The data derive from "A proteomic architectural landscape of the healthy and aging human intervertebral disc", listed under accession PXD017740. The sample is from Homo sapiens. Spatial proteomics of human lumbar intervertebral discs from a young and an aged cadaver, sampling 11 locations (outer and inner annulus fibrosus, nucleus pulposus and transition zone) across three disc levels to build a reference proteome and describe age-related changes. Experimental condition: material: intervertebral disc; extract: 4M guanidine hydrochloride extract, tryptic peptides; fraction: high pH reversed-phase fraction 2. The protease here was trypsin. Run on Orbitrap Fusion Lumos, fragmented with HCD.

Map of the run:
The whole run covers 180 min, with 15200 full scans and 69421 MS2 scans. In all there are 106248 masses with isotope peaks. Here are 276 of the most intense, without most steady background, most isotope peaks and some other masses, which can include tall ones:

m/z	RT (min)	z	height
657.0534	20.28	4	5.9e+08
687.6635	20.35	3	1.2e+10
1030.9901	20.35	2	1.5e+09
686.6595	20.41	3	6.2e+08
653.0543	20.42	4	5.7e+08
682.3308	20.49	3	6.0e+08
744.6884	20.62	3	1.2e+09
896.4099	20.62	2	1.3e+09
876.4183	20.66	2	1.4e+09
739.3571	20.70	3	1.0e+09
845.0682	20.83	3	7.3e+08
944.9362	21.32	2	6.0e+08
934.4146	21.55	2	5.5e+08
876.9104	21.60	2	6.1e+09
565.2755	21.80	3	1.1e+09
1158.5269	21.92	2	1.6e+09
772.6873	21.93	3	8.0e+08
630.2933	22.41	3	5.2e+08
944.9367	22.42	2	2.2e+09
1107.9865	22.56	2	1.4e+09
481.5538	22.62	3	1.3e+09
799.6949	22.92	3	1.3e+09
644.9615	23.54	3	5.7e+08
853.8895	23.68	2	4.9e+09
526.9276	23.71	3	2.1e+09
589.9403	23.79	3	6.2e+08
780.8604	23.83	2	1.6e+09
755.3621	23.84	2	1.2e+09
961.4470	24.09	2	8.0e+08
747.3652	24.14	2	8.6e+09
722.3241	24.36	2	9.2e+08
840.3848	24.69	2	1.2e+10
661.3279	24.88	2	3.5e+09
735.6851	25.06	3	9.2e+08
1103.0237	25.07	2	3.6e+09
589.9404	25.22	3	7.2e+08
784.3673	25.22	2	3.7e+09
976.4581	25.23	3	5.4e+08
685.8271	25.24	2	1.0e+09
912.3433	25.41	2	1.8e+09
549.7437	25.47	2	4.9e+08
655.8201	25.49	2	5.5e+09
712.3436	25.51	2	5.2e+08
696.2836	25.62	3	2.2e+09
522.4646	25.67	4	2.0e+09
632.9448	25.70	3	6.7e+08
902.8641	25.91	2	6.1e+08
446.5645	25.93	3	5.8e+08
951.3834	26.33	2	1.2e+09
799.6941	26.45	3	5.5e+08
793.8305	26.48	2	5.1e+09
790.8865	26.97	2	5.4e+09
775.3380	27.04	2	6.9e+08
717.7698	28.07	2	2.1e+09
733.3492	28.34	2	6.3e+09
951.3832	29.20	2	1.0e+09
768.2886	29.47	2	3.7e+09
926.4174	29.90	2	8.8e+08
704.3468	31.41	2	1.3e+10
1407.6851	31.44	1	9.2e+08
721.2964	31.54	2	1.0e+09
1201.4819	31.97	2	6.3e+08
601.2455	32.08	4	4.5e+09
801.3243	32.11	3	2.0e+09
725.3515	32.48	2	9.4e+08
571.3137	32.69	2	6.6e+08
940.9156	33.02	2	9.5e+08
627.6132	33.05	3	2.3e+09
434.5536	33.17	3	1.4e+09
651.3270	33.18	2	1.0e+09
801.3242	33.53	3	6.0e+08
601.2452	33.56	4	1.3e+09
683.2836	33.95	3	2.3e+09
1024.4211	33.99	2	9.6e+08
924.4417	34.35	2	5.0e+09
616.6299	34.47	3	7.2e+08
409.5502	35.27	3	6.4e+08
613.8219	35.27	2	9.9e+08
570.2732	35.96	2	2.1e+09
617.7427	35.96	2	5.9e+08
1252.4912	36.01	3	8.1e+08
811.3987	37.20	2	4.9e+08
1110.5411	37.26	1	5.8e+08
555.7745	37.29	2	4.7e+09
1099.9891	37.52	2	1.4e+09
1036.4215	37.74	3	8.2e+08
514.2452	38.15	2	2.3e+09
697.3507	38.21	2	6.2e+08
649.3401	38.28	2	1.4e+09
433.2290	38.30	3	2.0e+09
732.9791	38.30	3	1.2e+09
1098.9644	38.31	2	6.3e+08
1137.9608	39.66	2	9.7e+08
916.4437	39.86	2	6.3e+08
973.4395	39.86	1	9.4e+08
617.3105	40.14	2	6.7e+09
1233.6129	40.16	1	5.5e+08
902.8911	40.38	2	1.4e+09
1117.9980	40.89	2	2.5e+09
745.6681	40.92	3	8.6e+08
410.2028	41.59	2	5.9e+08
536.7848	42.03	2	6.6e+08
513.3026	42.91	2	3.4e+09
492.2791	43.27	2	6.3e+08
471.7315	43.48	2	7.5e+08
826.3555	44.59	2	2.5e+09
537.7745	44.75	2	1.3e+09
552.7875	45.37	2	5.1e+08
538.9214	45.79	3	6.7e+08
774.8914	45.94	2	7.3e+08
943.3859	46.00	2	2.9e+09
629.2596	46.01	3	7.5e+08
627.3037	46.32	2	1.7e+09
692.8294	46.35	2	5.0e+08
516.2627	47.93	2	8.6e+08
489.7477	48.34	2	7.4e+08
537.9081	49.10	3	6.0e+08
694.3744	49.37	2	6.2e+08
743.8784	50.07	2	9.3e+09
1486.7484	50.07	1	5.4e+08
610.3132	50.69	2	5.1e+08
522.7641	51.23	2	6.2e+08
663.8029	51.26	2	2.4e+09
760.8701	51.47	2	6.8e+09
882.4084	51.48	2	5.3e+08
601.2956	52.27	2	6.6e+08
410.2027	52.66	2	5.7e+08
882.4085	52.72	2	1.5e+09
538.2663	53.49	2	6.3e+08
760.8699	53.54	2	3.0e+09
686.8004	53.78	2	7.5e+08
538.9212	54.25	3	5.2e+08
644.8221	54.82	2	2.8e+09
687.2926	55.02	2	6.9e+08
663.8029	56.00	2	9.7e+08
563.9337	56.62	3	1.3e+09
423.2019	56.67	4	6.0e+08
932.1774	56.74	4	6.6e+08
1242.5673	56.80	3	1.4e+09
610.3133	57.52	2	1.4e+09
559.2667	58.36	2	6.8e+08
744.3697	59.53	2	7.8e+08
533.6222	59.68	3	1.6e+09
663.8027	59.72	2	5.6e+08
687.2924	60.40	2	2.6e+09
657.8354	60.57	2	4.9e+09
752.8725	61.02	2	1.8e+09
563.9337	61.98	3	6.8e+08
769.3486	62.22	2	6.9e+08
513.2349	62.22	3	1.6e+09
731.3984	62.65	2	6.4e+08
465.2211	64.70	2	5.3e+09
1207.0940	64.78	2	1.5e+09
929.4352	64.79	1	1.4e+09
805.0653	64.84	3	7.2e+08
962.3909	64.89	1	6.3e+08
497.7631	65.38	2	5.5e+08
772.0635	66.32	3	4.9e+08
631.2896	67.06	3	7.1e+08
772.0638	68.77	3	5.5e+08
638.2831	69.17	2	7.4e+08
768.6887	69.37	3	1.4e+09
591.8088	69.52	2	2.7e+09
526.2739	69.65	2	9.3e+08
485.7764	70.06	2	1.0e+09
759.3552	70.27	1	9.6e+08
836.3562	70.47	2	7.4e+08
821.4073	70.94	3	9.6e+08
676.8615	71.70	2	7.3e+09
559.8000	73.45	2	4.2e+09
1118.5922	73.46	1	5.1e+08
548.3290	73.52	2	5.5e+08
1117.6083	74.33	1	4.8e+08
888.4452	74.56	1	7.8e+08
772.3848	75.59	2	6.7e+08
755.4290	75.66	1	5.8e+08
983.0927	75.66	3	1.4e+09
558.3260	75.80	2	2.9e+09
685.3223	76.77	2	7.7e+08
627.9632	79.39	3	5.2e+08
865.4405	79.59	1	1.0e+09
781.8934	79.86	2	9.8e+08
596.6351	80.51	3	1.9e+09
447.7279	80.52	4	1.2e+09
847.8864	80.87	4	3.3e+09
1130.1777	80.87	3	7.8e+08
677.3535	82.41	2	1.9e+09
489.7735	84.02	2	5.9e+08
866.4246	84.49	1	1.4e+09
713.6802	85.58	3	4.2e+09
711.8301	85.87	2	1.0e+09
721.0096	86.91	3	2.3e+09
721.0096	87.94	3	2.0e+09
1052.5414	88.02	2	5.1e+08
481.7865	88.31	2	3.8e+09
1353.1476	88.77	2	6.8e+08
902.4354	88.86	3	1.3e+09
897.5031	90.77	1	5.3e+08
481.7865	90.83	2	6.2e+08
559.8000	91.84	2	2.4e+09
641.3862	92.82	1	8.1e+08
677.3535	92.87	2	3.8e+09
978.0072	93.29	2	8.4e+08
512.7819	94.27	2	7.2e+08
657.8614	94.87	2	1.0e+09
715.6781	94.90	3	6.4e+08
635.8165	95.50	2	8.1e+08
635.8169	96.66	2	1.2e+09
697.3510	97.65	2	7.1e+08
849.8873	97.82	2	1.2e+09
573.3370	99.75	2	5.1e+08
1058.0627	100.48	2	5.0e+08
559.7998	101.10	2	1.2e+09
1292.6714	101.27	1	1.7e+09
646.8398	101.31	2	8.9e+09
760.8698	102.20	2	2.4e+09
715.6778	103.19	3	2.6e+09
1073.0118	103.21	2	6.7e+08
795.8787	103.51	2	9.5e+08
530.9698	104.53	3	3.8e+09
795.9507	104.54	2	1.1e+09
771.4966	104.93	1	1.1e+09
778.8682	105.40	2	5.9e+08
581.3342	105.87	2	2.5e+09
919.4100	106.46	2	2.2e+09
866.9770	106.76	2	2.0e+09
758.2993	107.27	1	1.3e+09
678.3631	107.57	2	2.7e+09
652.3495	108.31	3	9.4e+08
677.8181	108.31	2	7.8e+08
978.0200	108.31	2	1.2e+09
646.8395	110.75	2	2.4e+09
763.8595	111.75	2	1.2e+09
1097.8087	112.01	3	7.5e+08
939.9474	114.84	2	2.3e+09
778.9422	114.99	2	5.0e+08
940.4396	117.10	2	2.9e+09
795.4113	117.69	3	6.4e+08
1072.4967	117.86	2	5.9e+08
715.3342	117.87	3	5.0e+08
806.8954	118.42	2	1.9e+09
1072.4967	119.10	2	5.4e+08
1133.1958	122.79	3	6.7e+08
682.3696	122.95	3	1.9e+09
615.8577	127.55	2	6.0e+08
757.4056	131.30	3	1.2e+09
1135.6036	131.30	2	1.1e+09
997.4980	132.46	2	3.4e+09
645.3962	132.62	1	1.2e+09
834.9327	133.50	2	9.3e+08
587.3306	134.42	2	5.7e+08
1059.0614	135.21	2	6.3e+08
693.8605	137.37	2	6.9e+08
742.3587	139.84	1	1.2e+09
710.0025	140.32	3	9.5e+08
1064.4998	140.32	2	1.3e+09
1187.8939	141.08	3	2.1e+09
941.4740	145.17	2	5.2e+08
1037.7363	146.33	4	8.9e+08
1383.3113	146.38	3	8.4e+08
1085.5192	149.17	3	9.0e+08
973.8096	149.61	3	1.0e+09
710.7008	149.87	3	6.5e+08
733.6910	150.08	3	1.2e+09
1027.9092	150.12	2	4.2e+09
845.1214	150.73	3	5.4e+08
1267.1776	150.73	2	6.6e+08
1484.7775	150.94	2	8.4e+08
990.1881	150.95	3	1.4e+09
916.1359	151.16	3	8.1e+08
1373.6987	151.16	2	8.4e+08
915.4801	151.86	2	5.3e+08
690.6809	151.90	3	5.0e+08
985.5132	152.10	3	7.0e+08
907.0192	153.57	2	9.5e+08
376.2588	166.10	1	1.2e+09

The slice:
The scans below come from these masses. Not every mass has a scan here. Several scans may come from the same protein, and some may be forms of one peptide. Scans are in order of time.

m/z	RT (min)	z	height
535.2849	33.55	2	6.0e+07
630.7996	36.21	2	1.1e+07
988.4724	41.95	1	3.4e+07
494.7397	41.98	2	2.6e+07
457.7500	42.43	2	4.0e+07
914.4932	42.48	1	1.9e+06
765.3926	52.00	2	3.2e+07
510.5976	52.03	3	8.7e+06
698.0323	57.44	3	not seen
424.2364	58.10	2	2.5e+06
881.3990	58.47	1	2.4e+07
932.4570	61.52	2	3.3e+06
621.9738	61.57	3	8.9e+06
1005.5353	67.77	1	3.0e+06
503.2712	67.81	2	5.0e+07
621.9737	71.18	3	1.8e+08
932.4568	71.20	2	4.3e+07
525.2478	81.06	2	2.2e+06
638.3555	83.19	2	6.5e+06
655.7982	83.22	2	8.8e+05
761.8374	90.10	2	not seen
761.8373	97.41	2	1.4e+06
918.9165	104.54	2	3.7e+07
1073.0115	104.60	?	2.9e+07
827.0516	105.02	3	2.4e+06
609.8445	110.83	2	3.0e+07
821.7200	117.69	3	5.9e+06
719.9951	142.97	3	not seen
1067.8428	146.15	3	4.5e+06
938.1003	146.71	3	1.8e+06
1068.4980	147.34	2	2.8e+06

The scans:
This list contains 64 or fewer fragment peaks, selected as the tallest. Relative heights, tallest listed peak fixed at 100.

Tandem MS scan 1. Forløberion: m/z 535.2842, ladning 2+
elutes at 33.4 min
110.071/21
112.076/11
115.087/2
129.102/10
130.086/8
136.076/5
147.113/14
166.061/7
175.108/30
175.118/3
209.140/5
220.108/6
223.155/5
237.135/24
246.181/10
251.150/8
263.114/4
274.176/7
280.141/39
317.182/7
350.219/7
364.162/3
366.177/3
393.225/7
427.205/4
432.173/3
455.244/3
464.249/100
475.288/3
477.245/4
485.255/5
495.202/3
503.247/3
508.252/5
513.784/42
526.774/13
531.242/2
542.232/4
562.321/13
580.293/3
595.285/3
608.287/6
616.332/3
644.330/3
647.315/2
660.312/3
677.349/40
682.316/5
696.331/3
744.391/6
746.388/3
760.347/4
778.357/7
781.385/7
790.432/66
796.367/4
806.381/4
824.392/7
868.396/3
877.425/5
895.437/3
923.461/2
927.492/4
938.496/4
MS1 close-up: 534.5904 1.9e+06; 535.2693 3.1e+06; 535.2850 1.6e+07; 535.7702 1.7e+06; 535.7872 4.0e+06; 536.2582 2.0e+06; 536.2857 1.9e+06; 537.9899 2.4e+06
Peak labels: 464.249 (y(8)++), 790.432 (y(7)), 677.349 (y(6)), 280.141 (b(2)), 110.071 (imm. H), 147.113 (y(1)), 562.321 (y(5)), 526.774 (precursor-NH3++), 129.102 (y(1)-H2O), 246.181 (y(2)), 251.150 (internal HL), 130.086 (y(1)-NH3), 824.392 (b(7)), 393.225 (b(3)), 508.252 (b(4)), 223.155 (internal HL-CO), 806.381 (b(7)-H2O), 927.492 (y(8)), 366.177 (internal HLD), 432.173 (internal DSTQ), 475.288 (y(4)), 696.331 (b(6)), 595.285 (b(5)), 455.244 (y(8)-H2O++), 115.087 (a(1)), 923.461 (b(8))
Sequences that fit: {"(+43.01)-VHLDSTQVK": 0.85}

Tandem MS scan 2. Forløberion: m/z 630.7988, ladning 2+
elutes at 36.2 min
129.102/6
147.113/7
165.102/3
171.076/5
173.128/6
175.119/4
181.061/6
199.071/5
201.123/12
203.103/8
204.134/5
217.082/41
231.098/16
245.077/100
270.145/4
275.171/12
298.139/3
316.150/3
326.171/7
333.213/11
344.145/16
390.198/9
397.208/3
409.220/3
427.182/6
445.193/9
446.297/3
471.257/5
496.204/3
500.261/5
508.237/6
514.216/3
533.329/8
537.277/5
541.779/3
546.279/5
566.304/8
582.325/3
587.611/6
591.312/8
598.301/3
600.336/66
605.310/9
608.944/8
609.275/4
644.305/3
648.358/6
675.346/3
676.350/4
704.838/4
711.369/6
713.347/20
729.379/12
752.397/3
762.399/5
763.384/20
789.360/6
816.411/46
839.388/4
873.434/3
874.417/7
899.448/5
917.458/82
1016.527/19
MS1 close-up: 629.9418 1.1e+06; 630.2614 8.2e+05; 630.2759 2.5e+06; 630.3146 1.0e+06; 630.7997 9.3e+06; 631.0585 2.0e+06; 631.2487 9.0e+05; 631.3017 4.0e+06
Peak labels: 245.077 (b(2)), 917.458 (y(9)), 600.336 (y(6)), 816.411 (y(8)), 217.082 (a(2)), 1016.527 (y(10)), 344.145 (b(3)), 201.123 (internal VT), 275.171 (y(3)), 729.379 (y(7)), 390.198 (y(4)), 445.193 (b(4)), 147.113 (y(1)), 326.171 (internal PLN(+0.98)), 711.369 (y(7)-H2O), 173.128 (internal VT-CO), 427.182 (b(4)-H2O), 129.102 (y(1)-H2O), 204.134 (y(2)), 899.448 (y(9)-H2O), 397.208 (internal PLN(+0.98)A), 316.150 (a(3)), 514.216 (b(5)-H2O)
Sequences that fit: {"DEVTSEPLN(+0.98)AGK": 0.99}

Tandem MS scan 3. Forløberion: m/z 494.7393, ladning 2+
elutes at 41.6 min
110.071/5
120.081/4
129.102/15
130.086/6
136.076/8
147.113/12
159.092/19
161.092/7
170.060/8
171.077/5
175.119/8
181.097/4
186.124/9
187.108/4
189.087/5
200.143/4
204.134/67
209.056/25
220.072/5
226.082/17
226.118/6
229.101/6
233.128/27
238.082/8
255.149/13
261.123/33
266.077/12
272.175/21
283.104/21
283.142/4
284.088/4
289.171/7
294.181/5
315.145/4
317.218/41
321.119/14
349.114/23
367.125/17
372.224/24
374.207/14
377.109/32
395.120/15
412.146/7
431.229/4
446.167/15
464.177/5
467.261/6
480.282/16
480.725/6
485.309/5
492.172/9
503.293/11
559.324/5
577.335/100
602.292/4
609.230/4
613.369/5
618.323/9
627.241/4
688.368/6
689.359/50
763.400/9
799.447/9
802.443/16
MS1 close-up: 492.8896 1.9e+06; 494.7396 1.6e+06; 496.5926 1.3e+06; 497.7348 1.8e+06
Peak labels: 577.335 (y(5)), 204.134 (y(2)), 317.218 (y(3)), 261.123 (internal PY), 233.128 (internal PY-CO), 209.056 (b(2)-NH3), 283.104 (b(3)), 226.082 (b(2)), 480.282 (y(4)), 129.102 (y(1)-H2O), 395.120 (b(4)-NH3), 374.207 (internal PYI), 147.113 (y(1)), 266.077 (b(3)-NH3), 763.400 (y(7)), 492.172 (b(5)-NH3), 186.124 (y(2)-H2O), 136.076 (imm. Y), 412.146 (b(4)), 289.171 (y(5)++), 130.086 (y(1)-NH3), 688.368 (y(6)-H2O), 431.229 (internal PYIG), 187.108 (y(2)-NH3)
Sequences that fit: {"(-17.03)-QNGEPYIGK": 0.99}

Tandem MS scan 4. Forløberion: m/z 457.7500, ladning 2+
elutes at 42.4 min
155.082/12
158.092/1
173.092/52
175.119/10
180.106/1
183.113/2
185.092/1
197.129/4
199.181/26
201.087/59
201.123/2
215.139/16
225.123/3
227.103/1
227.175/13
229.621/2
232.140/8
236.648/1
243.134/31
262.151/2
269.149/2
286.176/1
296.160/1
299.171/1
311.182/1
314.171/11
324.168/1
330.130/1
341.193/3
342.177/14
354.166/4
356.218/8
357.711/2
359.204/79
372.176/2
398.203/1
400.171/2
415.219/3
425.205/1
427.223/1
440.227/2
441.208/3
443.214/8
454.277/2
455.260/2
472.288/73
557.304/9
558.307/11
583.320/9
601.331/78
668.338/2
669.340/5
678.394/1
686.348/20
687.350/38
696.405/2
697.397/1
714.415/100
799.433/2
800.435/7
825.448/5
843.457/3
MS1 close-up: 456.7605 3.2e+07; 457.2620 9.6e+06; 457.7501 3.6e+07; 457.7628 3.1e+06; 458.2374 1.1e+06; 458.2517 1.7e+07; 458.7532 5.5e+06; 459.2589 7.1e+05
Peak labels: 714.415 (y(6)), 359.204 (y(3)), 601.331 (y(5)), 472.288 (y(4)), 201.087 (b(2)), 173.092 (a(2)), 243.134 (internal EL), 215.139 (internal EL-CO), 342.177 (y(3)-NH3), 314.171 (b(3)), 175.119 (y(1)), 583.320 (y(5)-H2O), 356.218 (internal LEI), 443.214 (b(4)), 825.448 (y(7)-H2O), 354.166 (internal ELE-H2O), 341.193 (y(3)-H2O), 843.457 (y(7)), 225.123 (internal EL-H2O), 415.219 (a(4)), 357.711 (y(6)++), 372.176 (internal ELE), 262.151 (y(2)), 455.260 (y(4)-NH3), 454.277 (y(4)-H2O), 696.405 (y(6)-H2O), 236.648 (y(4)++), 425.205 (b(4)-H2O), 296.160 (b(3)-H2O), 286.176 (a(3)), 185.092 (internal PS), 158.092 (y(1)-NH3)
Sequences that fit: {"AELEIPSR": 0.99}

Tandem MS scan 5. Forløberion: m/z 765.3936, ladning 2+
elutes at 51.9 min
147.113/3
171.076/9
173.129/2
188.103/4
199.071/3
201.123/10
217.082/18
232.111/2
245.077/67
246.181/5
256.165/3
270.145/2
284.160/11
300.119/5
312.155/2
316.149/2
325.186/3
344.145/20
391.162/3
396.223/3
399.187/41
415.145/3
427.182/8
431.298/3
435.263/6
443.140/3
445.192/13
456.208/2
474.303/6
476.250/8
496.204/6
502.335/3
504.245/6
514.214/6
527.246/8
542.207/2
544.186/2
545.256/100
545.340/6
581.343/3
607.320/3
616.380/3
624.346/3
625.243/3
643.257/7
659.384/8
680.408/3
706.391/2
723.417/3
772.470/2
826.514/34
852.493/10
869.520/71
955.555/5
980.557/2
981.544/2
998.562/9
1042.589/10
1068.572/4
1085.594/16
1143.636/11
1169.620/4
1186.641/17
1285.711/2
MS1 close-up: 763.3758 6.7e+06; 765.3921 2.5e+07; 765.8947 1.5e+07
Relative to scan 2, the neutral mass is about 269.19 Da heavier. Recurring here: scan 2's b(2), b(3), b(4) and y(1). Moved by the same mass: scan 2's y(4) to 659.384 (y(6) here), y(6) to 869.520 (y(8) here), y(7) to 998.562 (y(9) here), y(8) to 1085.594 (y(10) here), y(9) to 1186.641 (y(11) here).
Peak labels: 869.520 (y(8)), 245.077 (b(2)), 344.145 (b(3)), 217.082 (a(2)), 1186.641 (y(11)), 1085.594 (y(10)), 445.192 (b(4)), 852.493 (y(8)-NH3), 201.123 (internal VT), 998.562 (y(9)), 427.182 (b(4)-H2O), 659.384 (y(6)), 643.257 (b(6)-H2O), 474.303 (y(4)), 514.214 (b(5)-H2O), 435.263 (y(8)++), 545.340 (y(5)), 246.181 (y(2)), 1169.620 (y(11)-NH3), 1068.572 (y(10)-NH3), 325.186 (internal PLN), 147.113 (y(1)), 624.346 (internal PLNAGK(+43.01)), 396.223 (internal PLNA), 173.129 (internal VT-CO), 316.149 (a(3)), 772.470 (y(7)), 981.544 (y(9)-NH3), 980.557 (y(9)-H2O), 1285.711 (y(12))
Sequences that fit: {"DEVTSEPLNAGK(+43.01)VK": 0.90}

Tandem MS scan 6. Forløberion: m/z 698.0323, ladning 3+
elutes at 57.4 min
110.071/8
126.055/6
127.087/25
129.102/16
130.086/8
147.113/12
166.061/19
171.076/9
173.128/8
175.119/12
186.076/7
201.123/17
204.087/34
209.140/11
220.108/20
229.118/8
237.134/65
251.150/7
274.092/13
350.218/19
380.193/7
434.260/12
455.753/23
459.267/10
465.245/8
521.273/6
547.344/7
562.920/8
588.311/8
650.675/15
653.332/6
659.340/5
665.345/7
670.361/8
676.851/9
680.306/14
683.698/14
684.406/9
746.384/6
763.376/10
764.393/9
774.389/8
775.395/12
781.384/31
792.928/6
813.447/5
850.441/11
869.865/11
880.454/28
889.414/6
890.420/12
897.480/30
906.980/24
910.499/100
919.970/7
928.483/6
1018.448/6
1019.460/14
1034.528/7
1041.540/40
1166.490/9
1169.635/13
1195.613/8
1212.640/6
Peak labels: 910.499 (y(8)), 237.134 (b(2)), 1041.540 (y(9)), 781.384 (b(7)), 880.454 (b(8)), 455.753 (y(8)++), 350.218 (b(3)), 201.123 (internal IS), 129.102 (y(1)-H2O), 147.113 (y(1)), 434.260 (y(4)), 209.140 (a(2)), 763.376 (b(7)-H2O), 684.406 (y(6)), 465.245 (b(4)), 173.128 (internal IS-CO), 110.071 (imm. H), 1195.613 (y(10)-NH3), 229.118 (internal LD), 130.086 (y(1)-NH3), 547.344 (y(5)), 919.970 (y(16)-NH3++), 251.150 (internal HL), 1034.528 (b(9)-NH3), 380.193 (internal EHI), 521.273 (y(9)++), 928.483 (y(16)++), 653.332 (b(6)), 1212.640 (y(10)), 813.447 (y(7))
Sequences that fit: {"VHLDSTQVK(+43.01)MPEHISTVK": 0.90}

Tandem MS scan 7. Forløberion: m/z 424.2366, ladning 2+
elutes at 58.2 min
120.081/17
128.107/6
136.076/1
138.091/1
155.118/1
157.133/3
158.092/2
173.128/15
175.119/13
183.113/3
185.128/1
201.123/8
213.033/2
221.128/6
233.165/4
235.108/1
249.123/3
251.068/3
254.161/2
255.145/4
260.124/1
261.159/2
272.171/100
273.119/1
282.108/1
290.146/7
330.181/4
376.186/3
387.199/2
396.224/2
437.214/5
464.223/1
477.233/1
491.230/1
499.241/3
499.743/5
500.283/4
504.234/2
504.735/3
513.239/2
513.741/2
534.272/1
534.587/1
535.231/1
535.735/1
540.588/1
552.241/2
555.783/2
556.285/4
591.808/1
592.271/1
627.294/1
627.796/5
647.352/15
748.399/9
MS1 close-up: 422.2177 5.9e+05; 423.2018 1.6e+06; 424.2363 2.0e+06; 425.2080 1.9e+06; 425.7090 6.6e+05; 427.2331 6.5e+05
Peak labels: 272.171 (y(2)), 120.081 (imm. F), 647.352 (y(5)), 173.128 (a(2)), 175.119 (y(1)), 748.399 (y(6)), 201.123 (b(2)), 221.128 (internal TF-CO), 500.283 (y(4)), 330.181 (b(3)-H2O), 233.165 (internal FL-CO), 255.145 (y(2)-NH3), 376.186 (internal FLD), 249.123 (internal TF), 183.113 (b(2)-H2O), 261.159 (internal FL), 158.092 (y(1)-NH3), 387.199 (y(3)), 254.161 (y(2)-H2O), 477.233 (internal TFLD)
Sequences that fit: {"VTFLDPR": 0.99}

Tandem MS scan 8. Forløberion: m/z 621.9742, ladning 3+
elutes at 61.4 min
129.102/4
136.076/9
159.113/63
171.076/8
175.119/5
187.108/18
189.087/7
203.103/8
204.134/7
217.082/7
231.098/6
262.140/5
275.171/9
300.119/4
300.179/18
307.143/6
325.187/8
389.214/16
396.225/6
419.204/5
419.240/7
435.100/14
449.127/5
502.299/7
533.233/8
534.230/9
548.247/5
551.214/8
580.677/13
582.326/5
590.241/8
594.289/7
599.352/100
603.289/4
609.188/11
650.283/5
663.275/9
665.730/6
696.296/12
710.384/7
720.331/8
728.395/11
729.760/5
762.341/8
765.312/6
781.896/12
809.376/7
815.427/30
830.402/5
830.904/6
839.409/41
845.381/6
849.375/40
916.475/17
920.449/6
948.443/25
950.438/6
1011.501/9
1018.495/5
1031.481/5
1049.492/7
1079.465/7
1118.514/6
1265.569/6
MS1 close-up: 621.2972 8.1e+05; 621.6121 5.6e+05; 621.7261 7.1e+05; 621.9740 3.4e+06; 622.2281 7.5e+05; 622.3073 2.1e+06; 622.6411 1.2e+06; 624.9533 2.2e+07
Peak labels: 599.352 (y(6)), 159.113 (a(2)), 839.409 (y(15)++), 849.375 (b(7)), 815.427 (y(8)), 948.443 (b(8)), 300.179 (y(6)++), 187.108 (b(2)), 916.475 (y(9)), 389.214 (y(4)), 781.896 (y(14)++), 728.395 (y(7)), 534.230 (internal DFRD), 275.171 (y(3)), 325.187 (internal PLN), 720.331 (b(6)), 171.076 (internal TS-H2O), 502.299 (y(5)), 204.134 (y(2)), 217.082 (internal SE), 1049.492 (b(9)), 710.384 (y(7)-H2O), 189.087 (internal TS), 830.904 (y(15)-H2O++ isotope), 396.225 (internal PLNA), 920.449 (a(8)), 1118.514 (b(10)-H2O), 1265.569 (b(11)), 830.402 (y(15)-H2O++), 419.204 (internal DFR), 582.326 (y(6)-NH3), 1031.481 (b(9)-H2O), 548.247 (internal FRDE), 129.102 (y(1)-H2O)
Sequences that fit: {"SVDFRDEVTSEPLNAGK": 0.99}

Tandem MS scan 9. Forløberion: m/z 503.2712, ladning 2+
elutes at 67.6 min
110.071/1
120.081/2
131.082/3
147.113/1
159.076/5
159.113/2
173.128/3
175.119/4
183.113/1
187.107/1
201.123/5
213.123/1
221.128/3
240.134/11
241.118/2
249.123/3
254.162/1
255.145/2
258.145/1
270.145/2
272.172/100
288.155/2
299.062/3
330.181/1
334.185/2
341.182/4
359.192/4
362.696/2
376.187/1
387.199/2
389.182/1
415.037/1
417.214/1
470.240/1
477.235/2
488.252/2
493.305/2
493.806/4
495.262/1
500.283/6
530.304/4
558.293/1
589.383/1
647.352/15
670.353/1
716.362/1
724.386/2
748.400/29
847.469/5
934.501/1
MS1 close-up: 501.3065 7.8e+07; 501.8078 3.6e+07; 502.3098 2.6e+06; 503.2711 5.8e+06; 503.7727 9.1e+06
Relative to scan 7, this peptide measures about 158.07 Da heavier. The peaks in common include that scan's y(1), y(2), y(3), y(4), y(5) and y(6). Moved by the same mass: that scan's b(2) to 359.192 (b(4) here).
Peak labels: 272.172 (y(2)), 748.400 (y(6)), 647.352 (y(5)), 240.134 (b(3)-H2O), 500.283 (y(4)), 847.469 (y(7)), 159.076 (b(2)), 201.123 (internal VT), 175.119 (y(1)), 359.192 (b(4)), 341.182 (b(4)-H2O), 221.128 (internal TF-CO), 249.123 (internal TF), 173.128 (internal VT-CO), 131.082 (a(2)), 255.145 (y(2)-NH3), 159.113 (internal SV-CO), 120.081 (imm. F), 387.199 (y(3)), 270.145 (internal SVT-H2O), 477.235 (internal TFLD), 488.252 (b(5)-H2O), 288.155 (internal SVT), 187.107 (internal SV), 258.145 (b(3)), 376.187 (internal FLD), 716.362 (b(7)-H2O), 934.501 (y(8)), 183.113 (internal VT-H2O), 254.162 (y(2)-H2O)
Sequences that fit: {"ASVTFLDPR": 0.99}

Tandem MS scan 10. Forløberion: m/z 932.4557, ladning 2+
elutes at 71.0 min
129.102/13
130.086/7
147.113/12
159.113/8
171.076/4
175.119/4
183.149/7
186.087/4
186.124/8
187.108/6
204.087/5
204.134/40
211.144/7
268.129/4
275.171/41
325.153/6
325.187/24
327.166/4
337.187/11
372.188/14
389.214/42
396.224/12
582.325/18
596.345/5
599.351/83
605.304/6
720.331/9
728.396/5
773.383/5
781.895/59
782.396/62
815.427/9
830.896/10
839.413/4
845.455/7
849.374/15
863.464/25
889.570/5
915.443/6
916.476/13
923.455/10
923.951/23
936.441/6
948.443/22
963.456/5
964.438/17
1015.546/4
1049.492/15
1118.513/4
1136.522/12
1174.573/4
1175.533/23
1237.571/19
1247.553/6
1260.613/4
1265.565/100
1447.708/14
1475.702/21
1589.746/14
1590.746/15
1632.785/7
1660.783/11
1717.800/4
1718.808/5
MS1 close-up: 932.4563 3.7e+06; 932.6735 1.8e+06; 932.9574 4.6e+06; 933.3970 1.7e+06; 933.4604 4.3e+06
Same neutral mass as scan 8, in a different charge state, but 10 min later. The peaks in common include scan 8's y(3), y(4), y(6), y(7), y(8), y(9), y(14)++ and y(15)++.
Peak labels: 1265.565 (b(11)), 599.351 (y(6)), 782.396 (y(14)++ isotope), 781.895 (y(14)++), 389.214 (y(4)), 275.171 (y(3)), 204.134 (y(2)), 325.187 (internal PLN), 923.951 (precursor-NH3++), 948.443 (b(8)), 1475.702 (b(13)), 1237.571 (a(11)), 582.325 (y(6)-NH3), 849.374 (b(7)), 1590.746 (b(14) isotope), 1049.492 (b(9)), 1447.708 (a(13)), 1589.746 (b(14)), 372.188 (y(4)-NH3), 129.102 (y(1)-H2O), 916.476 (y(9)), 396.224 (internal PLNA), 1136.522 (b(10)), 147.113 (y(1)), 1660.783 (b(15)), 923.455 (precursor-H2O++), 830.896 (b(15)++), 720.331 (b(6)), 815.427 (y(8)), 159.113 (a(2)), 186.124 (y(2)-H2O), 183.149 (internal PL-CO), 211.144 (internal PL), 1632.785 (a(15)), 130.086 (y(1)-NH3), 1247.553 (b(11)-H2O), 187.108 (b(2)), 605.304 (b(5)), 1718.808 (b(16) isotope), 728.396 (y(7)), 773.383 (y(14)-NH3++), 1118.513 (b(10)-H2O), 1717.800 (b(16)), 186.087 (internal NA), 1015.546 (y(10)), 839.413 (y(15)++)
Sequences that fit: {"SVDFRDEVTSEPLNAGK": 0.99}

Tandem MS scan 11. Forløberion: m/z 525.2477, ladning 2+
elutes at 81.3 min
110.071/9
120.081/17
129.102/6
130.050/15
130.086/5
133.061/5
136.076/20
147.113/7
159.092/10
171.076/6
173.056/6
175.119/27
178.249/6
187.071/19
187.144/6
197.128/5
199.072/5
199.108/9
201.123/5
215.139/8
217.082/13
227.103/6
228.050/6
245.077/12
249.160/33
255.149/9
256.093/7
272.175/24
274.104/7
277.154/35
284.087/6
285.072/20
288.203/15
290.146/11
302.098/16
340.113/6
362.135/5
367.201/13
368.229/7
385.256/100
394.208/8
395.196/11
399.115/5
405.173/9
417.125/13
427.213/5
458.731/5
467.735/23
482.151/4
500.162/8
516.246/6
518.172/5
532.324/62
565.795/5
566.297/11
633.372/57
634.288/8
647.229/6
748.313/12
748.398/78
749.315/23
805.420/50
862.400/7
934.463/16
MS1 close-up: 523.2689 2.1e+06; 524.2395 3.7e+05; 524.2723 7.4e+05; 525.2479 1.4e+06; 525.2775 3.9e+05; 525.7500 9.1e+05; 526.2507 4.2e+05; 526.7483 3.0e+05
Peak labels: 385.256 (y(3)), 748.398 (y(6)), 532.324 (y(4)), 633.372 (y(5)), 805.420 (y(7)), 175.119 (y(1)), 467.735 (y(8)++), 187.071 (internal EG), 120.081 (imm. F), 934.463 (y(8)), 302.098 (b(3)), 288.203 (y(2)), 417.125 (b(4)), 217.082 (a(2)), 245.077 (b(2)), 394.208 (y(7)-H2O++), 500.162 (b(5)-H2O), 368.229 (y(3)-NH3), 274.104 (a(3)), 284.087 (b(3)-H2O), 516.246 (precursor-H2O++), 173.056 (internal GD), 647.229 (b(6)-H2O), 518.172 (b(5)), 399.115 (b(4)-H2O), 458.731 (y(8)-H2O++)
Sequences that fit: {"DEGDTFPLR": 0.99}

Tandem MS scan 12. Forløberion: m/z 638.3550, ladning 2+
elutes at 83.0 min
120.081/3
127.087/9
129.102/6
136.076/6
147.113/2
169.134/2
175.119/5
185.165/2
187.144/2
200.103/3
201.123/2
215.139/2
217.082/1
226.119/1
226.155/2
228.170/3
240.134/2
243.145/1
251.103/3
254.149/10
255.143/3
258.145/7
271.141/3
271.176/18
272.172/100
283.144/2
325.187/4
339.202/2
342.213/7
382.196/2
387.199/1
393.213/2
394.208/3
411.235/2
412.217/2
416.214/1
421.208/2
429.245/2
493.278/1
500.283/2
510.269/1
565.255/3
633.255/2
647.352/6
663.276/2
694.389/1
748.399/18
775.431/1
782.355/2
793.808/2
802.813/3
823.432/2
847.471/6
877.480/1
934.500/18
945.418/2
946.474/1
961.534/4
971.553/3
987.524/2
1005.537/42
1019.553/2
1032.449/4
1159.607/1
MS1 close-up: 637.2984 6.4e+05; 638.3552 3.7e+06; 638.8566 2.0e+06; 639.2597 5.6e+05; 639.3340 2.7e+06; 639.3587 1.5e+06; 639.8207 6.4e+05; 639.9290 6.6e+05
Against scan 9, the neutral mass is about 270.17 Da heavier. The peaks in common include that scan's y(1), y(2), y(3), y(4), y(5), y(6), y(7) and y(8). Moved by the same mass: scan 9's b(2) to 429.245 (b(4) here).
Peak labels: 272.172 (y(2)), 1005.537 (y(9)), 934.500 (y(8)), 271.176 (b(2)), 748.399 (y(6)), 254.149 (b(2)-NH3), 258.145 (internal ASV), 342.213 (b(3)), 647.352 (y(5)), 847.471 (y(7)), 175.119 (y(1)), 325.187 (b(3)-NH3), 120.081 (imm. F), 255.143 (y(2)-NH3), 411.235 (b(4)-H2O), 240.134 (internal ASV-H2O), 412.217 (b(4)-NH3), 500.283 (y(4)), 429.245 (b(4)), 987.524 (b(9)-NH3), 201.123 (internal VT), 387.199 (y(3)), 1159.607 (y(10)-NH3), 243.145 (internal K(+43.01)A)
Sequences that fit: {"VK(+43.01)ASVTFLDPR": 0.85}

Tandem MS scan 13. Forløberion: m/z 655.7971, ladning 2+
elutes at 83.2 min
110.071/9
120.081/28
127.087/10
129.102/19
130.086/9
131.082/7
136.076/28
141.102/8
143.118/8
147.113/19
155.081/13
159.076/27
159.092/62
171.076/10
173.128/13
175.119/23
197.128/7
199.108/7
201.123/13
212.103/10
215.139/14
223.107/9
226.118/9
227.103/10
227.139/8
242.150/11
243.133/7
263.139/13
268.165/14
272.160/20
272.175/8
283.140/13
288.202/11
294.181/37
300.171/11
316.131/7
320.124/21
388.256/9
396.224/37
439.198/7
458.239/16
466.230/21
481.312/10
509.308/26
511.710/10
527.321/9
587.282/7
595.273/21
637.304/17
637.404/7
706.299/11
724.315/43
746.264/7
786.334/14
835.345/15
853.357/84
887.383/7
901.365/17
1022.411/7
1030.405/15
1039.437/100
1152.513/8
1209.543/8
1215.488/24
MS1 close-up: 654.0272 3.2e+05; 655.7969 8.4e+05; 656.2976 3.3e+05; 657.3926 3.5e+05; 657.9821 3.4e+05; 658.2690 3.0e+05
Peak labels: 1039.437 (y(8)), 853.357 (y(7)), 159.092 (imm. W), 724.315 (y(6)), 294.181 (y(2)), 120.081 (imm. F), 159.076 (b(2)), 595.273 (y(5)), 320.124 (internal GDF), 466.230 (y(4)), 272.160 (b(3)), 129.102 (y(1)-H2O), 147.113 (y(1)), 458.239 (b(4)), 835.345 (y(7)-H2O), 706.299 (y(6)-H2O), 300.171 (internal LW), 511.710 (y(8)-NH3++), 130.086 (y(1)-NH3), 1209.543 (y(10)), 272.175 (internal LW-CO), 1152.513 (y(9)), 1022.411 (y(8)-NH3), 316.131 (internal WE), 587.282 (b(5)), 131.082 (a(2))
Sequences that fit: {"TGLWEEEGDFK": 0.99}

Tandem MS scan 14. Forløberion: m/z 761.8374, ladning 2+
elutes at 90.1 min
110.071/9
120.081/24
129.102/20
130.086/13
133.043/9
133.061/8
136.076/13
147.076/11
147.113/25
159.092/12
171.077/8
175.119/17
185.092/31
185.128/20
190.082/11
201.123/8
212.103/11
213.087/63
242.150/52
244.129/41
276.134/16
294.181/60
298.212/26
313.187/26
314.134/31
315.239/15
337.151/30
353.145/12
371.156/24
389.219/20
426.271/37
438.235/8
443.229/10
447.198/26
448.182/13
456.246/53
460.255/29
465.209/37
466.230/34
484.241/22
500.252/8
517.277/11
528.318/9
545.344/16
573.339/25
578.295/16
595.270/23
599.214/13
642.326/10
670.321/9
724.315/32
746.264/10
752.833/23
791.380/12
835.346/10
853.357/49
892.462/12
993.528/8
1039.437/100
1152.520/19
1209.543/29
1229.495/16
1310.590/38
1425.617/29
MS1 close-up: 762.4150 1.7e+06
Relative to scan 13, this peptide measures about 212.08 Da heavier. Recurring here: that scan's y(2), y(4), y(5), y(6), y(7), y(8), y(9) and y(10). Shifted by that mass: scan 13's b(2) to 371.156 (b(4) here), b(3) to 484.241 (b(5) here), b(4) to 670.321 (b(6) here).
Peak labels: 1039.437 (y(8)), 213.087 (b(2)), 294.181 (y(2)), 456.246 (a(5)), 853.357 (y(7)), 1310.590 (y(11)), 466.230 (y(4)), 724.315 (y(6)), 185.092 (a(2)), 314.134 (b(3)), 1425.617 (y(12)), 1209.543 (y(10)), 147.113 (y(1)), 371.156 (b(4)), 120.081 (imm. F), 595.270 (y(5)), 752.833 (precursor-H2O++), 484.241 (b(5)), 129.102 (y(1)-H2O), 1152.520 (y(9)), 1229.495 (b(11)), 130.086 (y(1)-NH3), 353.145 (b(4)-H2O), 159.092 (imm. W), 835.346 (y(7)-H2O), 642.326 (a(6)), 670.321 (b(6))
Sequences that fit: {"PDTGLWEEEGDFK": 0.99}

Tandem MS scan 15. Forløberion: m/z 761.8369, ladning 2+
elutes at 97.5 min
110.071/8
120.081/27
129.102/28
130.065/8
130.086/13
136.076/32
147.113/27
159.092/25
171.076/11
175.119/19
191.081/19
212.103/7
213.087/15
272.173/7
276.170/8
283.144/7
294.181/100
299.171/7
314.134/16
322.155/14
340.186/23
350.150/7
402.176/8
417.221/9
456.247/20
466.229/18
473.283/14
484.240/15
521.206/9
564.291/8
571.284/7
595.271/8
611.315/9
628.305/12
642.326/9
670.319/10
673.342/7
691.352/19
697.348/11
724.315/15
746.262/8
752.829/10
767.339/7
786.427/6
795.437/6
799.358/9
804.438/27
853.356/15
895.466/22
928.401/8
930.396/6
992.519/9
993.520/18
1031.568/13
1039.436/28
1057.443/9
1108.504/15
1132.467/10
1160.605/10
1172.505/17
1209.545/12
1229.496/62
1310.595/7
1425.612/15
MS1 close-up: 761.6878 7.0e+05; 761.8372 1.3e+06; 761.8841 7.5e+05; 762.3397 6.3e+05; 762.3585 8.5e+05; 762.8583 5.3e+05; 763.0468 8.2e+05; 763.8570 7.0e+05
The same precursor as scan 14, but 7 min later. The peaks in common include scan 14's y(4), y(5), y(6), y(7), y(8), y(10), y(11) and y(12).
Peak labels: 294.181 (y(2)), 1229.496 (b(11)), 1039.436 (y(8)), 129.102 (y(1)-H2O), 120.081 (imm. F), 147.113 (y(1)), 159.092 (imm. W), 456.247 (a(5)), 466.229 (y(4)), 314.134 (b(3)), 1425.612 (y(12)), 213.087 (b(2)), 724.315 (y(6)), 853.356 (y(7)), 484.240 (b(5)), 130.086 (y(1)-NH3), 1209.545 (y(10)), 752.829 (precursor-H2O++), 670.319 (b(6)), 1057.443 (b(9)), 799.358 (b(7)), 642.326 (a(6)), 595.271 (y(5)), 276.170 (y(2)-H2O), 928.401 (b(8)), 1310.595 (y(11))
Sequences that fit: {"PDTGLWEEEGDFK": 0.99}

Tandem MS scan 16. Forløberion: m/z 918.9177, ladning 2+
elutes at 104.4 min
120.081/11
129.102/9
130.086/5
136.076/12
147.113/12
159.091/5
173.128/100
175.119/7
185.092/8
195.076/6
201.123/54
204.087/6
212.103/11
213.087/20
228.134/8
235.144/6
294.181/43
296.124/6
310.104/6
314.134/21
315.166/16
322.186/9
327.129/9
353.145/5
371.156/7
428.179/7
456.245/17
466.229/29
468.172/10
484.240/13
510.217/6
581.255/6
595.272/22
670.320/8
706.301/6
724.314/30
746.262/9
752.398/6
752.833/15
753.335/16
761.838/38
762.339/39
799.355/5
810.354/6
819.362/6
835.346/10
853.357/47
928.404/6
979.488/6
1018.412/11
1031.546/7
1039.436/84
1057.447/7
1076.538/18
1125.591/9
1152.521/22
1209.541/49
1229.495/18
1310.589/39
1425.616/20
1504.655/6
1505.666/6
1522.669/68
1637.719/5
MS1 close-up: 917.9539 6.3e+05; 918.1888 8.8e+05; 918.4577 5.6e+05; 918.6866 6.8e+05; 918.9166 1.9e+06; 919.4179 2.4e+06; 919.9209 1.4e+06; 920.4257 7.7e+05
Compared with scan 14, the neutral mass is about 314.16 Da heavier. Shared peaks include scan 14's y(5), y(6), y(7), y(8), y(9), y(10), y(11) and y(12).
Peak labels: 173.128 (a(2)), 1039.436 (y(8)), 1522.669 (y(13)), 201.123 (b(2)), 1209.541 (y(10)), 853.357 (y(7)), 294.181 (y(2)), 1310.589 (y(11)), 762.339 (y(13)++ isotope), 761.838 (y(13)++), 724.314 (y(6)), 466.229 (y(4)), 595.272 (y(5)), 1152.521 (y(9)), 314.134 (internal PDT), 213.087 (internal PD), 1425.616 (y(12)), 753.335 (y(13)-H2O++ isotope), 315.166 (b(3)), 752.833 (y(13)-H2O++), 484.240 (internal PDTGL), 147.113 (y(1)), 120.081 (imm. F), 212.103 (internal NP), 835.346 (y(7)-H2O), 129.102 (y(1)-H2O), 327.129 (internal NPD), 228.134 (internal LN), 185.092 (internal PD-CO), 670.320 (internal PDTGLW), 371.156 (internal PDTG), 428.179 (internal NPDT), 510.217 (b(5)-NH3), 1505.666 (y(13)-H2O isotope), 296.124 (internal PDT-H2O), 706.301 (y(6)-H2O), 1504.655 (y(13)-H2O), 159.091 (imm. W), 130.086 (y(1)-NH3)
Sequences that fit: {"SLNPDTGLWEEEGDFK": 0.99}

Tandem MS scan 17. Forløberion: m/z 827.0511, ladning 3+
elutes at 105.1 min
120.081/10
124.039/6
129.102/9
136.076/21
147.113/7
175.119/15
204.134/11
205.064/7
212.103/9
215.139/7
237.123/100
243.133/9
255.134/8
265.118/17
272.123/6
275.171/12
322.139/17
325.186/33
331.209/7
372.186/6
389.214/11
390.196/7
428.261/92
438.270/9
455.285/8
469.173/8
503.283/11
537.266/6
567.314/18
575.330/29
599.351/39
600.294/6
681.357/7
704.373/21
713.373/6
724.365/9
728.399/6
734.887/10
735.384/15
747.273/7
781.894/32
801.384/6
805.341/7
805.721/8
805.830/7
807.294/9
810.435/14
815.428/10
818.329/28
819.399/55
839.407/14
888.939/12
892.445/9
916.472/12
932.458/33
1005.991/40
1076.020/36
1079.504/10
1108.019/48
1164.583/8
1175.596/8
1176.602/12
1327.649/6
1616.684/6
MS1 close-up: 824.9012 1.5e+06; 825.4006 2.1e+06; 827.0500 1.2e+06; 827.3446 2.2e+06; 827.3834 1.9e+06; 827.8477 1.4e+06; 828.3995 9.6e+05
Relative to scan 8, the neutral mass is about 615.23 Da heavier. Recurring here: that scan's y(3), y(4), y(6), y(7), y(8), y(9), y(14)++ and y(15)++.
Peak labels: 237.123 (a(2)), 1108.019 (y(20)++), 1005.991 (y(18)++), 599.351 (y(6)), 1076.020 (y(20)-CH4SO++), 932.458 (y(17)++), 325.186 (internal PLN), 781.894 (y(14)++), 136.076 (imm. Y), 265.118 (b(2)), 322.139 (b(3)), 839.407 (y(15)++), 888.939 (y(16)++), 275.171 (y(3)), 916.472 (y(9)), 389.214 (y(4)), 204.134 (y(2)), 815.428 (y(8)), 1079.504 (y(19)++), 120.081 (imm. F), 129.102 (y(1)-H2O), 469.173 (b(4)), 805.721 (precursor-CH4SO+++), 205.064 (internal GM(+15.99)), 147.113 (y(1)), 372.186 (y(4)-NH3), 728.399 (y(7))
Sequences that fit: {"TYGM(+15.99)FSVDFRDEVTSEPLNAGK": 0.99}

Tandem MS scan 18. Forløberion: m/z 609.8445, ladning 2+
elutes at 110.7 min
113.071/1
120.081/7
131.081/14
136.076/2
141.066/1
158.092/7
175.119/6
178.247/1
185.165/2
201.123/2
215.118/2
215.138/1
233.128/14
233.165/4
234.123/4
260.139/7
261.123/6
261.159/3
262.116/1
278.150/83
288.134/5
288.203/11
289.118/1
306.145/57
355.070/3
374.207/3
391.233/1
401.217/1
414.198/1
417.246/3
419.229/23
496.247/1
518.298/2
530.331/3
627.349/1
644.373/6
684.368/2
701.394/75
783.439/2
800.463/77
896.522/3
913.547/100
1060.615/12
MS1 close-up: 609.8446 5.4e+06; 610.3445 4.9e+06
Peak labels: 913.547 (y(8)), 278.150 (a(2)), 800.463 (y(7)), 701.394 (y(6)), 306.145 (b(2)), 419.229 (b(3)), 131.081 (a(1)), 1060.615 (y(9)), 288.203 (y(2)), 120.081 (imm. F), 158.092 (y(1)-NH3), 175.119 (y(1)), 644.373 (y(5)), 288.134 (b(2)-H2O), 233.165 (internal FL-CO), 896.522 (y(8)-NH3), 261.159 (internal FL), 530.331 (y(4)), 417.246 (y(3)), 684.368 (y(6)-NH3), 783.439 (y(7)-NH3), 518.298 (b(4)), 391.233 (a(3)), 627.349 (y(5)-NH3), 414.198 (internal GNLE), 401.217 (b(3)-H2O)
Sequences that fit: {"(+57.02)-TFLVGNLEIR": 0.75}

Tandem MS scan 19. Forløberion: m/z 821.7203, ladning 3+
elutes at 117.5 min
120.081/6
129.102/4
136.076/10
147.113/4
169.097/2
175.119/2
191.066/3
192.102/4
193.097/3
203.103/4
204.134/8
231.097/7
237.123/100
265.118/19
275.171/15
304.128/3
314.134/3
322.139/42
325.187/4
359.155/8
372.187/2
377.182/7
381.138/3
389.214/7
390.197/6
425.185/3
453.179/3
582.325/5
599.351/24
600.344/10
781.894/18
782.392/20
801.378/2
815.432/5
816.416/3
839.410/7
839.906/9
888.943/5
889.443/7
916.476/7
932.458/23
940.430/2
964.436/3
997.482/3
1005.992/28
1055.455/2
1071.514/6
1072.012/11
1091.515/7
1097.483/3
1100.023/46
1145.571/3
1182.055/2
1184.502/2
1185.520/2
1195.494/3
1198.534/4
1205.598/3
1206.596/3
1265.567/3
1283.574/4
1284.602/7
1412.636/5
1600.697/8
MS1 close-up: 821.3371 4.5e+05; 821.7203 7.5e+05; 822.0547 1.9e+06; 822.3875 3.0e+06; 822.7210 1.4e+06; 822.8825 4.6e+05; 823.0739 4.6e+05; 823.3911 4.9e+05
Relative to scan 17, the neutral mass is about 15.99 Da lighter. The peaks in common include that scan's y(6), y(8), y(9), y(14)++, y(15)++, y(16)++, y(17)++ and y(18)++. Moved by the same mass, divided by the ion's charge: scan 17's b(4) to 453.179, y(19)++ to 1071.514, y(20)++ to 1100.023.
Peak labels: 237.123 (a(2)), 1100.023 (y(20)++), 322.139 (b(3)), 1005.992 (y(18)++), 599.351 (y(6)), 932.458 (y(17)++), 782.392 (y(14)++ isotope), 265.118 (b(2)), 781.894 (y(14)++), 275.171 (y(3)), 1072.012 (y(19)++ isotope), 136.076 (imm. Y), 839.906 (y(15)++ isotope), 204.134 (y(2)), 389.214 (y(4)), 916.476 (y(9)), 839.410 (y(15)++), 889.443 (y(16)++ isotope), 1091.515 (y(20)-NH3++), 1071.514 (y(19)++), 120.081 (imm. F), 888.943 (y(16)++), 582.325 (y(6)-NH3), 815.432 (y(8)), 129.102 (y(1)-H2O), 325.187 (internal PLN), 147.113 (y(1)), 425.185 (a(4)), 453.179 (b(4)), 314.134 (internal SEP), 997.482 (y(18)-NH3++), 304.128 (b(3)-H2O), 372.187 (y(4)-NH3)
Sequences that fit: {"TYGMFSVDFRDEVTSEPLNAGK": 0.99}

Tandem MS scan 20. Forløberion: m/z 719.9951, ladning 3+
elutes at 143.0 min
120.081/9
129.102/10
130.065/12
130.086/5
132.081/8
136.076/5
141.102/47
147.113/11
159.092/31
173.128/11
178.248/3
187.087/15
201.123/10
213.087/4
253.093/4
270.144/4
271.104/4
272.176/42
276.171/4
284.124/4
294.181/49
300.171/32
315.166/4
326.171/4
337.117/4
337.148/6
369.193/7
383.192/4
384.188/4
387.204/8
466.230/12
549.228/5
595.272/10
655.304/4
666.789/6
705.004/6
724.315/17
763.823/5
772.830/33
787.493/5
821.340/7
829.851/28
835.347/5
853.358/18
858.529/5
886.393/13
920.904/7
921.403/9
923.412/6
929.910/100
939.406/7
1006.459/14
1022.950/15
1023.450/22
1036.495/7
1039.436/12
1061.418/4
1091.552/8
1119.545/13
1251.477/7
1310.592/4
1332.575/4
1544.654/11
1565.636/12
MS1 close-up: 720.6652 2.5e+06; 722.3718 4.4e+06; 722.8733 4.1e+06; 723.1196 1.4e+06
Against scan 16, the neutral mass is about 321.14 Da heavier. The peaks in common include scan 16's y(1), y(2), y(4), y(5), y(6), y(7), y(8) and y(11).
Peak labels: 929.910 (y(16)++), 294.181 (y(2)), 272.176 (a(2)), 772.830 (y(13)++), 300.171 (b(2)), 159.092 (imm. W), 829.851 (y(14)++), 1023.450 (y(17)++ isotope), 853.358 (y(7)), 724.315 (y(6)), 1022.950 (y(17)++), 1006.459 (b(9)), 1119.545 (b(10)), 886.393 (y(15)++), 466.230 (y(4)), 1039.436 (y(8)), 173.128 (internal SL-CO), 1544.654 (y(13)), 147.113 (y(1)), 201.123 (internal SL), 129.102 (y(1)-H2O), 595.272 (y(5)), 120.081 (imm. F), 921.403 (y(16)-NH3++), 1091.552 (a(10)), 387.204 (b(3)), 821.340 (y(14)-NH3++), 369.193 (b(3)-H2O), 920.904 (y(16)-H2O++), 130.086 (y(1)-NH3), 763.823 (y(13)-H2O++), 835.347 (y(7)-H2O), 1310.592 (y(11)), 276.171 (y(2)-H2O), 315.166 (internal SLN)
Sequences that fit: {"LWSLNPDTGLWEEEGDFK + a sodium ion in place of a proton (+21.982 Da) (site open)": 0.90}

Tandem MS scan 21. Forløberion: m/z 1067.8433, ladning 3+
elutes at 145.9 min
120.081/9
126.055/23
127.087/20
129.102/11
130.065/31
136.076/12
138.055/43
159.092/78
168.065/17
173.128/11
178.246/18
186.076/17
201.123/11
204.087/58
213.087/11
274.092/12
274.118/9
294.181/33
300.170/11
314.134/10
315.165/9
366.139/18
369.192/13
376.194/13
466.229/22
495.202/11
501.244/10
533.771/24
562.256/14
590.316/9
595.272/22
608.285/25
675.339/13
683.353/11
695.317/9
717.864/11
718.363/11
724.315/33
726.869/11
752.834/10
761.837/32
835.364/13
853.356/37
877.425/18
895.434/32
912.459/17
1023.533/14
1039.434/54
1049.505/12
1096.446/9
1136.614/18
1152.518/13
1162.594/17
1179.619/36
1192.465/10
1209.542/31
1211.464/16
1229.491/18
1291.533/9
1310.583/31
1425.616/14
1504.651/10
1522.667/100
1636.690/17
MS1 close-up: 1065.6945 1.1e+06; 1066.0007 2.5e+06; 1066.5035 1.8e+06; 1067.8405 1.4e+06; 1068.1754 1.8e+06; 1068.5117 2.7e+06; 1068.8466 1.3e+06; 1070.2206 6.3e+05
Against scan 16, this peptide measures about 1364.69 Da heavier. Recurring here: that scan's y(7), y(8), y(9), y(10), y(11), y(12), y(13) and y(13)++.
Peak labels: 1522.667 (y(13)), 159.092 (imm. W), 1039.434 (y(8)), 853.356 (y(7)), 1179.619 (b(10)), 294.181 (y(2)), 724.315 (y(6)), 761.837 (y(13)++), 895.434 (b(8)), 1310.583 (y(11)), 1209.542 (y(10)), 608.285 (b(5)), 533.771 (b(9)++), 466.229 (y(4)), 595.272 (y(5)), 877.425 (b(8)-H2O), 1162.594 (b(10)-NH3), 1425.616 (y(12)), 1152.518 (y(9)), 1049.505 (b(9)-NH3), 495.202 (b(4)), 683.353 (b(11)++), 213.087 (internal PD), 726.869 (b(12)++), 173.128 (internal IS-CO), 718.363 (b(12)-H2O++ isotope), 717.864 (b(12)-H2O++), 300.170 (internal LW), 201.123 (internal IS), 129.102 (y(1)-H2O), 501.244 (internal WSLN), 752.834 (y(13)-H2O++), 314.134 (internal PDT), 1504.651 (y(13)-H2O), 274.118 (internal WS), 695.317 (b(6)), 120.081 (imm. F), 590.316 (b(10)++), 315.165 (internal SLN)
Sequences that fit: {"MPEHISTVK(+43.01)LWSLNPDTGLWEEEGDFK": 0.90}

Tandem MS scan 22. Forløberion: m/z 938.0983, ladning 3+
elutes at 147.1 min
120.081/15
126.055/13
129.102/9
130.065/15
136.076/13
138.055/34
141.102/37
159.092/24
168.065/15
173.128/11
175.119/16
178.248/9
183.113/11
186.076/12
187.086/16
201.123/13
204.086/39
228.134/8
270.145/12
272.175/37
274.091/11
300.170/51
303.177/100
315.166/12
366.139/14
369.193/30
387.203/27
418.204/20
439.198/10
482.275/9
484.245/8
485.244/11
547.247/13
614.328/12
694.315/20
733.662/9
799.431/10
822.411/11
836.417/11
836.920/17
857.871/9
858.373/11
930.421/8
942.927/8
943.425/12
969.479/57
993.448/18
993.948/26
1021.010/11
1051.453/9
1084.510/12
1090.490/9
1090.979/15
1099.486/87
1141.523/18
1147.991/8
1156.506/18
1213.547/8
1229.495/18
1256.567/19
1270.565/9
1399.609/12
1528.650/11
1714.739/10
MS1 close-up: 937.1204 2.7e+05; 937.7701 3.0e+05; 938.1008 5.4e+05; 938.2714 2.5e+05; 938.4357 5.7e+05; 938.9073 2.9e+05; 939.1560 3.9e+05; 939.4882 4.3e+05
Peak labels: 303.177 (y(2)), 1099.486 (y(18)++), 969.479 (y(7)), 300.170 (b(2)), 272.175 (a(2)), 369.193 (b(3)-H2O), 387.203 (b(3)), 993.948 (y(16)++ isotope), 159.092 (imm. W), 694.315 (y(5)), 418.204 (y(3)), 1256.567 (y(21)++), 1141.523 (y(9)), 993.448 (y(16)++), 1156.506 (y(19)++), 175.119 (y(1)), 120.081 (imm. F), 1090.979 (y(18)-NH3++), 201.123 (internal SL), 547.247 (y(4)), 1084.510 (y(8)), 614.328 (b(5)), 315.166 (internal SLN), 1399.609 (y(11)), 943.425 (y(15)++ isotope), 822.411 (y(6)), 485.244 (y(7)++), 183.113 (internal SL-H2O), 1528.650 (y(12)), 858.373 (y(13)++ isotope), 173.128 (internal SL-CO), 1714.739 (y(13)), 1090.490 (y(18)-H2O++), 482.275 (b(4)-H2O), 1270.565 (y(10)), 857.871 (y(13)++), 228.134 (internal LN), 942.927 (y(15)++), 1147.991 (y(19)-NH3++)
Sequences that fit: {"LWSLNPDTGLWEEEGDFKFEN(+0.98)QR selected as M+1": 0.90}

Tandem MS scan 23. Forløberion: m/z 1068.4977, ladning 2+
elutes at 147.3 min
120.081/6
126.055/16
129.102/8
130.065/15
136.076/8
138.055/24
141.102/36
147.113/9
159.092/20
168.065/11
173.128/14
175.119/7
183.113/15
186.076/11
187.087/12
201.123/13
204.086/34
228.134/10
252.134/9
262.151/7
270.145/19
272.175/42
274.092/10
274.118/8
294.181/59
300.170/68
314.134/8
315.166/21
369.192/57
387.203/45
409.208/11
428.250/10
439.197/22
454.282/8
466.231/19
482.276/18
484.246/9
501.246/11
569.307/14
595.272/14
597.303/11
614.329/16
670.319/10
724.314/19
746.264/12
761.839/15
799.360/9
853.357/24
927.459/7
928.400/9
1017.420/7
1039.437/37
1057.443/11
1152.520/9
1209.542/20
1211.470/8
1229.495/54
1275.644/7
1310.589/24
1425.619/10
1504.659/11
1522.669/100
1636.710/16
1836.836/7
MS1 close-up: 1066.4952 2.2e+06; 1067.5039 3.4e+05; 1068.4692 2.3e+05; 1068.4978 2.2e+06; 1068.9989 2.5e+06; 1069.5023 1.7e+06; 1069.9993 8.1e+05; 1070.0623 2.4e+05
Relative to scan 20, this peptide measures about 21.98 Da lighter. Shared peaks include scan 20's y(1), y(2), y(4), y(5), y(6), y(7), y(8) and y(11). Shifted by that mass, divided by the ion's charge: scan 20's y(13) to 1522.669, y(13)++ to 761.839.
Peak labels: 1522.669 (y(13)), 300.170 (b(2)), 294.181 (y(2)), 369.192 (b(3)-H2O), 387.203 (b(3)), 272.175 (a(2)), 1039.437 (y(8)), 1310.589 (y(11)), 853.357 (y(7)), 315.166 (internal SLN), 159.092 (imm. W), 1209.542 (y(10)), 724.314 (y(6)), 466.231 (y(4)), 482.276 (b(4)-H2O), 1636.710 (y(14)), 614.329 (b(5)), 183.113 (internal SL-H2O), 761.839 (y(13)++), 595.272 (y(5)), 173.128 (internal SL-CO), 201.123 (internal SL), 501.246 (internal WSLN), 1504.659 (y(13)-H2O), 409.208 (y(3)), 597.303 (b(5)-NH3), 228.134 (internal LN), 670.319 (internal PDTGLW), 1425.619 (y(12)), 147.113 (y(1)), 1152.520 (y(9)), 314.134 (internal PDT), 274.118 (internal WS), 129.102 (y(1)-H2O), 1836.836 (y(16)), 927.459 (b(8)), 120.081 (imm. F)
Sequences that fit: {"LWSLNPDTGLWEEEGDFK": 0.99}

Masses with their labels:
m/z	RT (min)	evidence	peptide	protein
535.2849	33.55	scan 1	(+43.01)-VHLDSTQVK	CILP
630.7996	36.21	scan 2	DEVTSEPLN(+0.98)AGK	CILP
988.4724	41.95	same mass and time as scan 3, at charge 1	(-17.03)-QNGEPYIGK	CILP
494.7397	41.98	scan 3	(-17.03)-QNGEPYIGK	CILP
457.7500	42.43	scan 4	AELEIPSR	CILP
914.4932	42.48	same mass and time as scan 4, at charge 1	AELEIPSR	CILP
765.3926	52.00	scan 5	DEVTSEPLNAGK(+43.01)VK	CILP
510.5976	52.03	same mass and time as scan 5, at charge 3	DEVTSEPLNAGK(+43.01)VK	CILP
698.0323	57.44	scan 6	VHLDSTQVK(+43.01)MPEHISTVK	CILP
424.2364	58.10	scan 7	VTFLDPR	CILP
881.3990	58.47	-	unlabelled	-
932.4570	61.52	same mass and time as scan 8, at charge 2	SVDFRDEVTSEPLNAGK	CILP
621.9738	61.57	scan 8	SVDFRDEVTSEPLNAGK	CILP
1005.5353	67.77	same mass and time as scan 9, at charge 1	ASVTFLDPR	CILP
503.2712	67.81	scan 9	ASVTFLDPR	CILP
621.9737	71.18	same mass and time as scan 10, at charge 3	SVDFRDEVTSEPLNAGK	CILP
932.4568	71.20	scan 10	SVDFRDEVTSEPLNAGK	CILP
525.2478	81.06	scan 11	DEGDTFPLR	CILP
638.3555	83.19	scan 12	VK(+43.01)ASVTFLDPR	CILP
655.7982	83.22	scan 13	TGLWEEEGDFK	CILP
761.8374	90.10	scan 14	PDTGLWEEEGDFK	CILP
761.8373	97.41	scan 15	PDTGLWEEEGDFK	CILP
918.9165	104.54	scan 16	SLNPDTGLWEEEGDFK	CILP
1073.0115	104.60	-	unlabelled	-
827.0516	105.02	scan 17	TYGM(+15.99)FSVDFRDEVTSEPLNAGK	CILP
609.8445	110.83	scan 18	(+57.02)-TFLVGNLEIR (uncertain)	CILP, if the peptide is right
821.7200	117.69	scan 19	TYGMFSVDFRDEVTSEPLNAGK	CILP
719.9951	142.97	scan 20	LWSLNPDTGLWEEEGDFK + a sodium ion in place of a proton (+21.982 Da) (site open)	CILP
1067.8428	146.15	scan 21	MPEHISTVK(+43.01)LWSLNPDTGLWEEEGDFK	CILP
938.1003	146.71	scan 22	LWSLNPDTGLWEEEGDFKFEN(+0.98)QR selected as M+1	CILP
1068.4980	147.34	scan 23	LWSLNPDTGLWEEEGDFK	CILP

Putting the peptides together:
- Scans 1, 2, 3, 4, 5, 6, 7, 8, 9, 10, 11, 12, 13, 14, 15, 16, 17, 19, 20, 21, 22 and 23: 18 peptides of Cartilage intermediate layer protein 1 (CILP, O75339). These scans cover residues 599-606, 611-630 and 647-720 of its 1184 residues. Scan 18 may belong here too.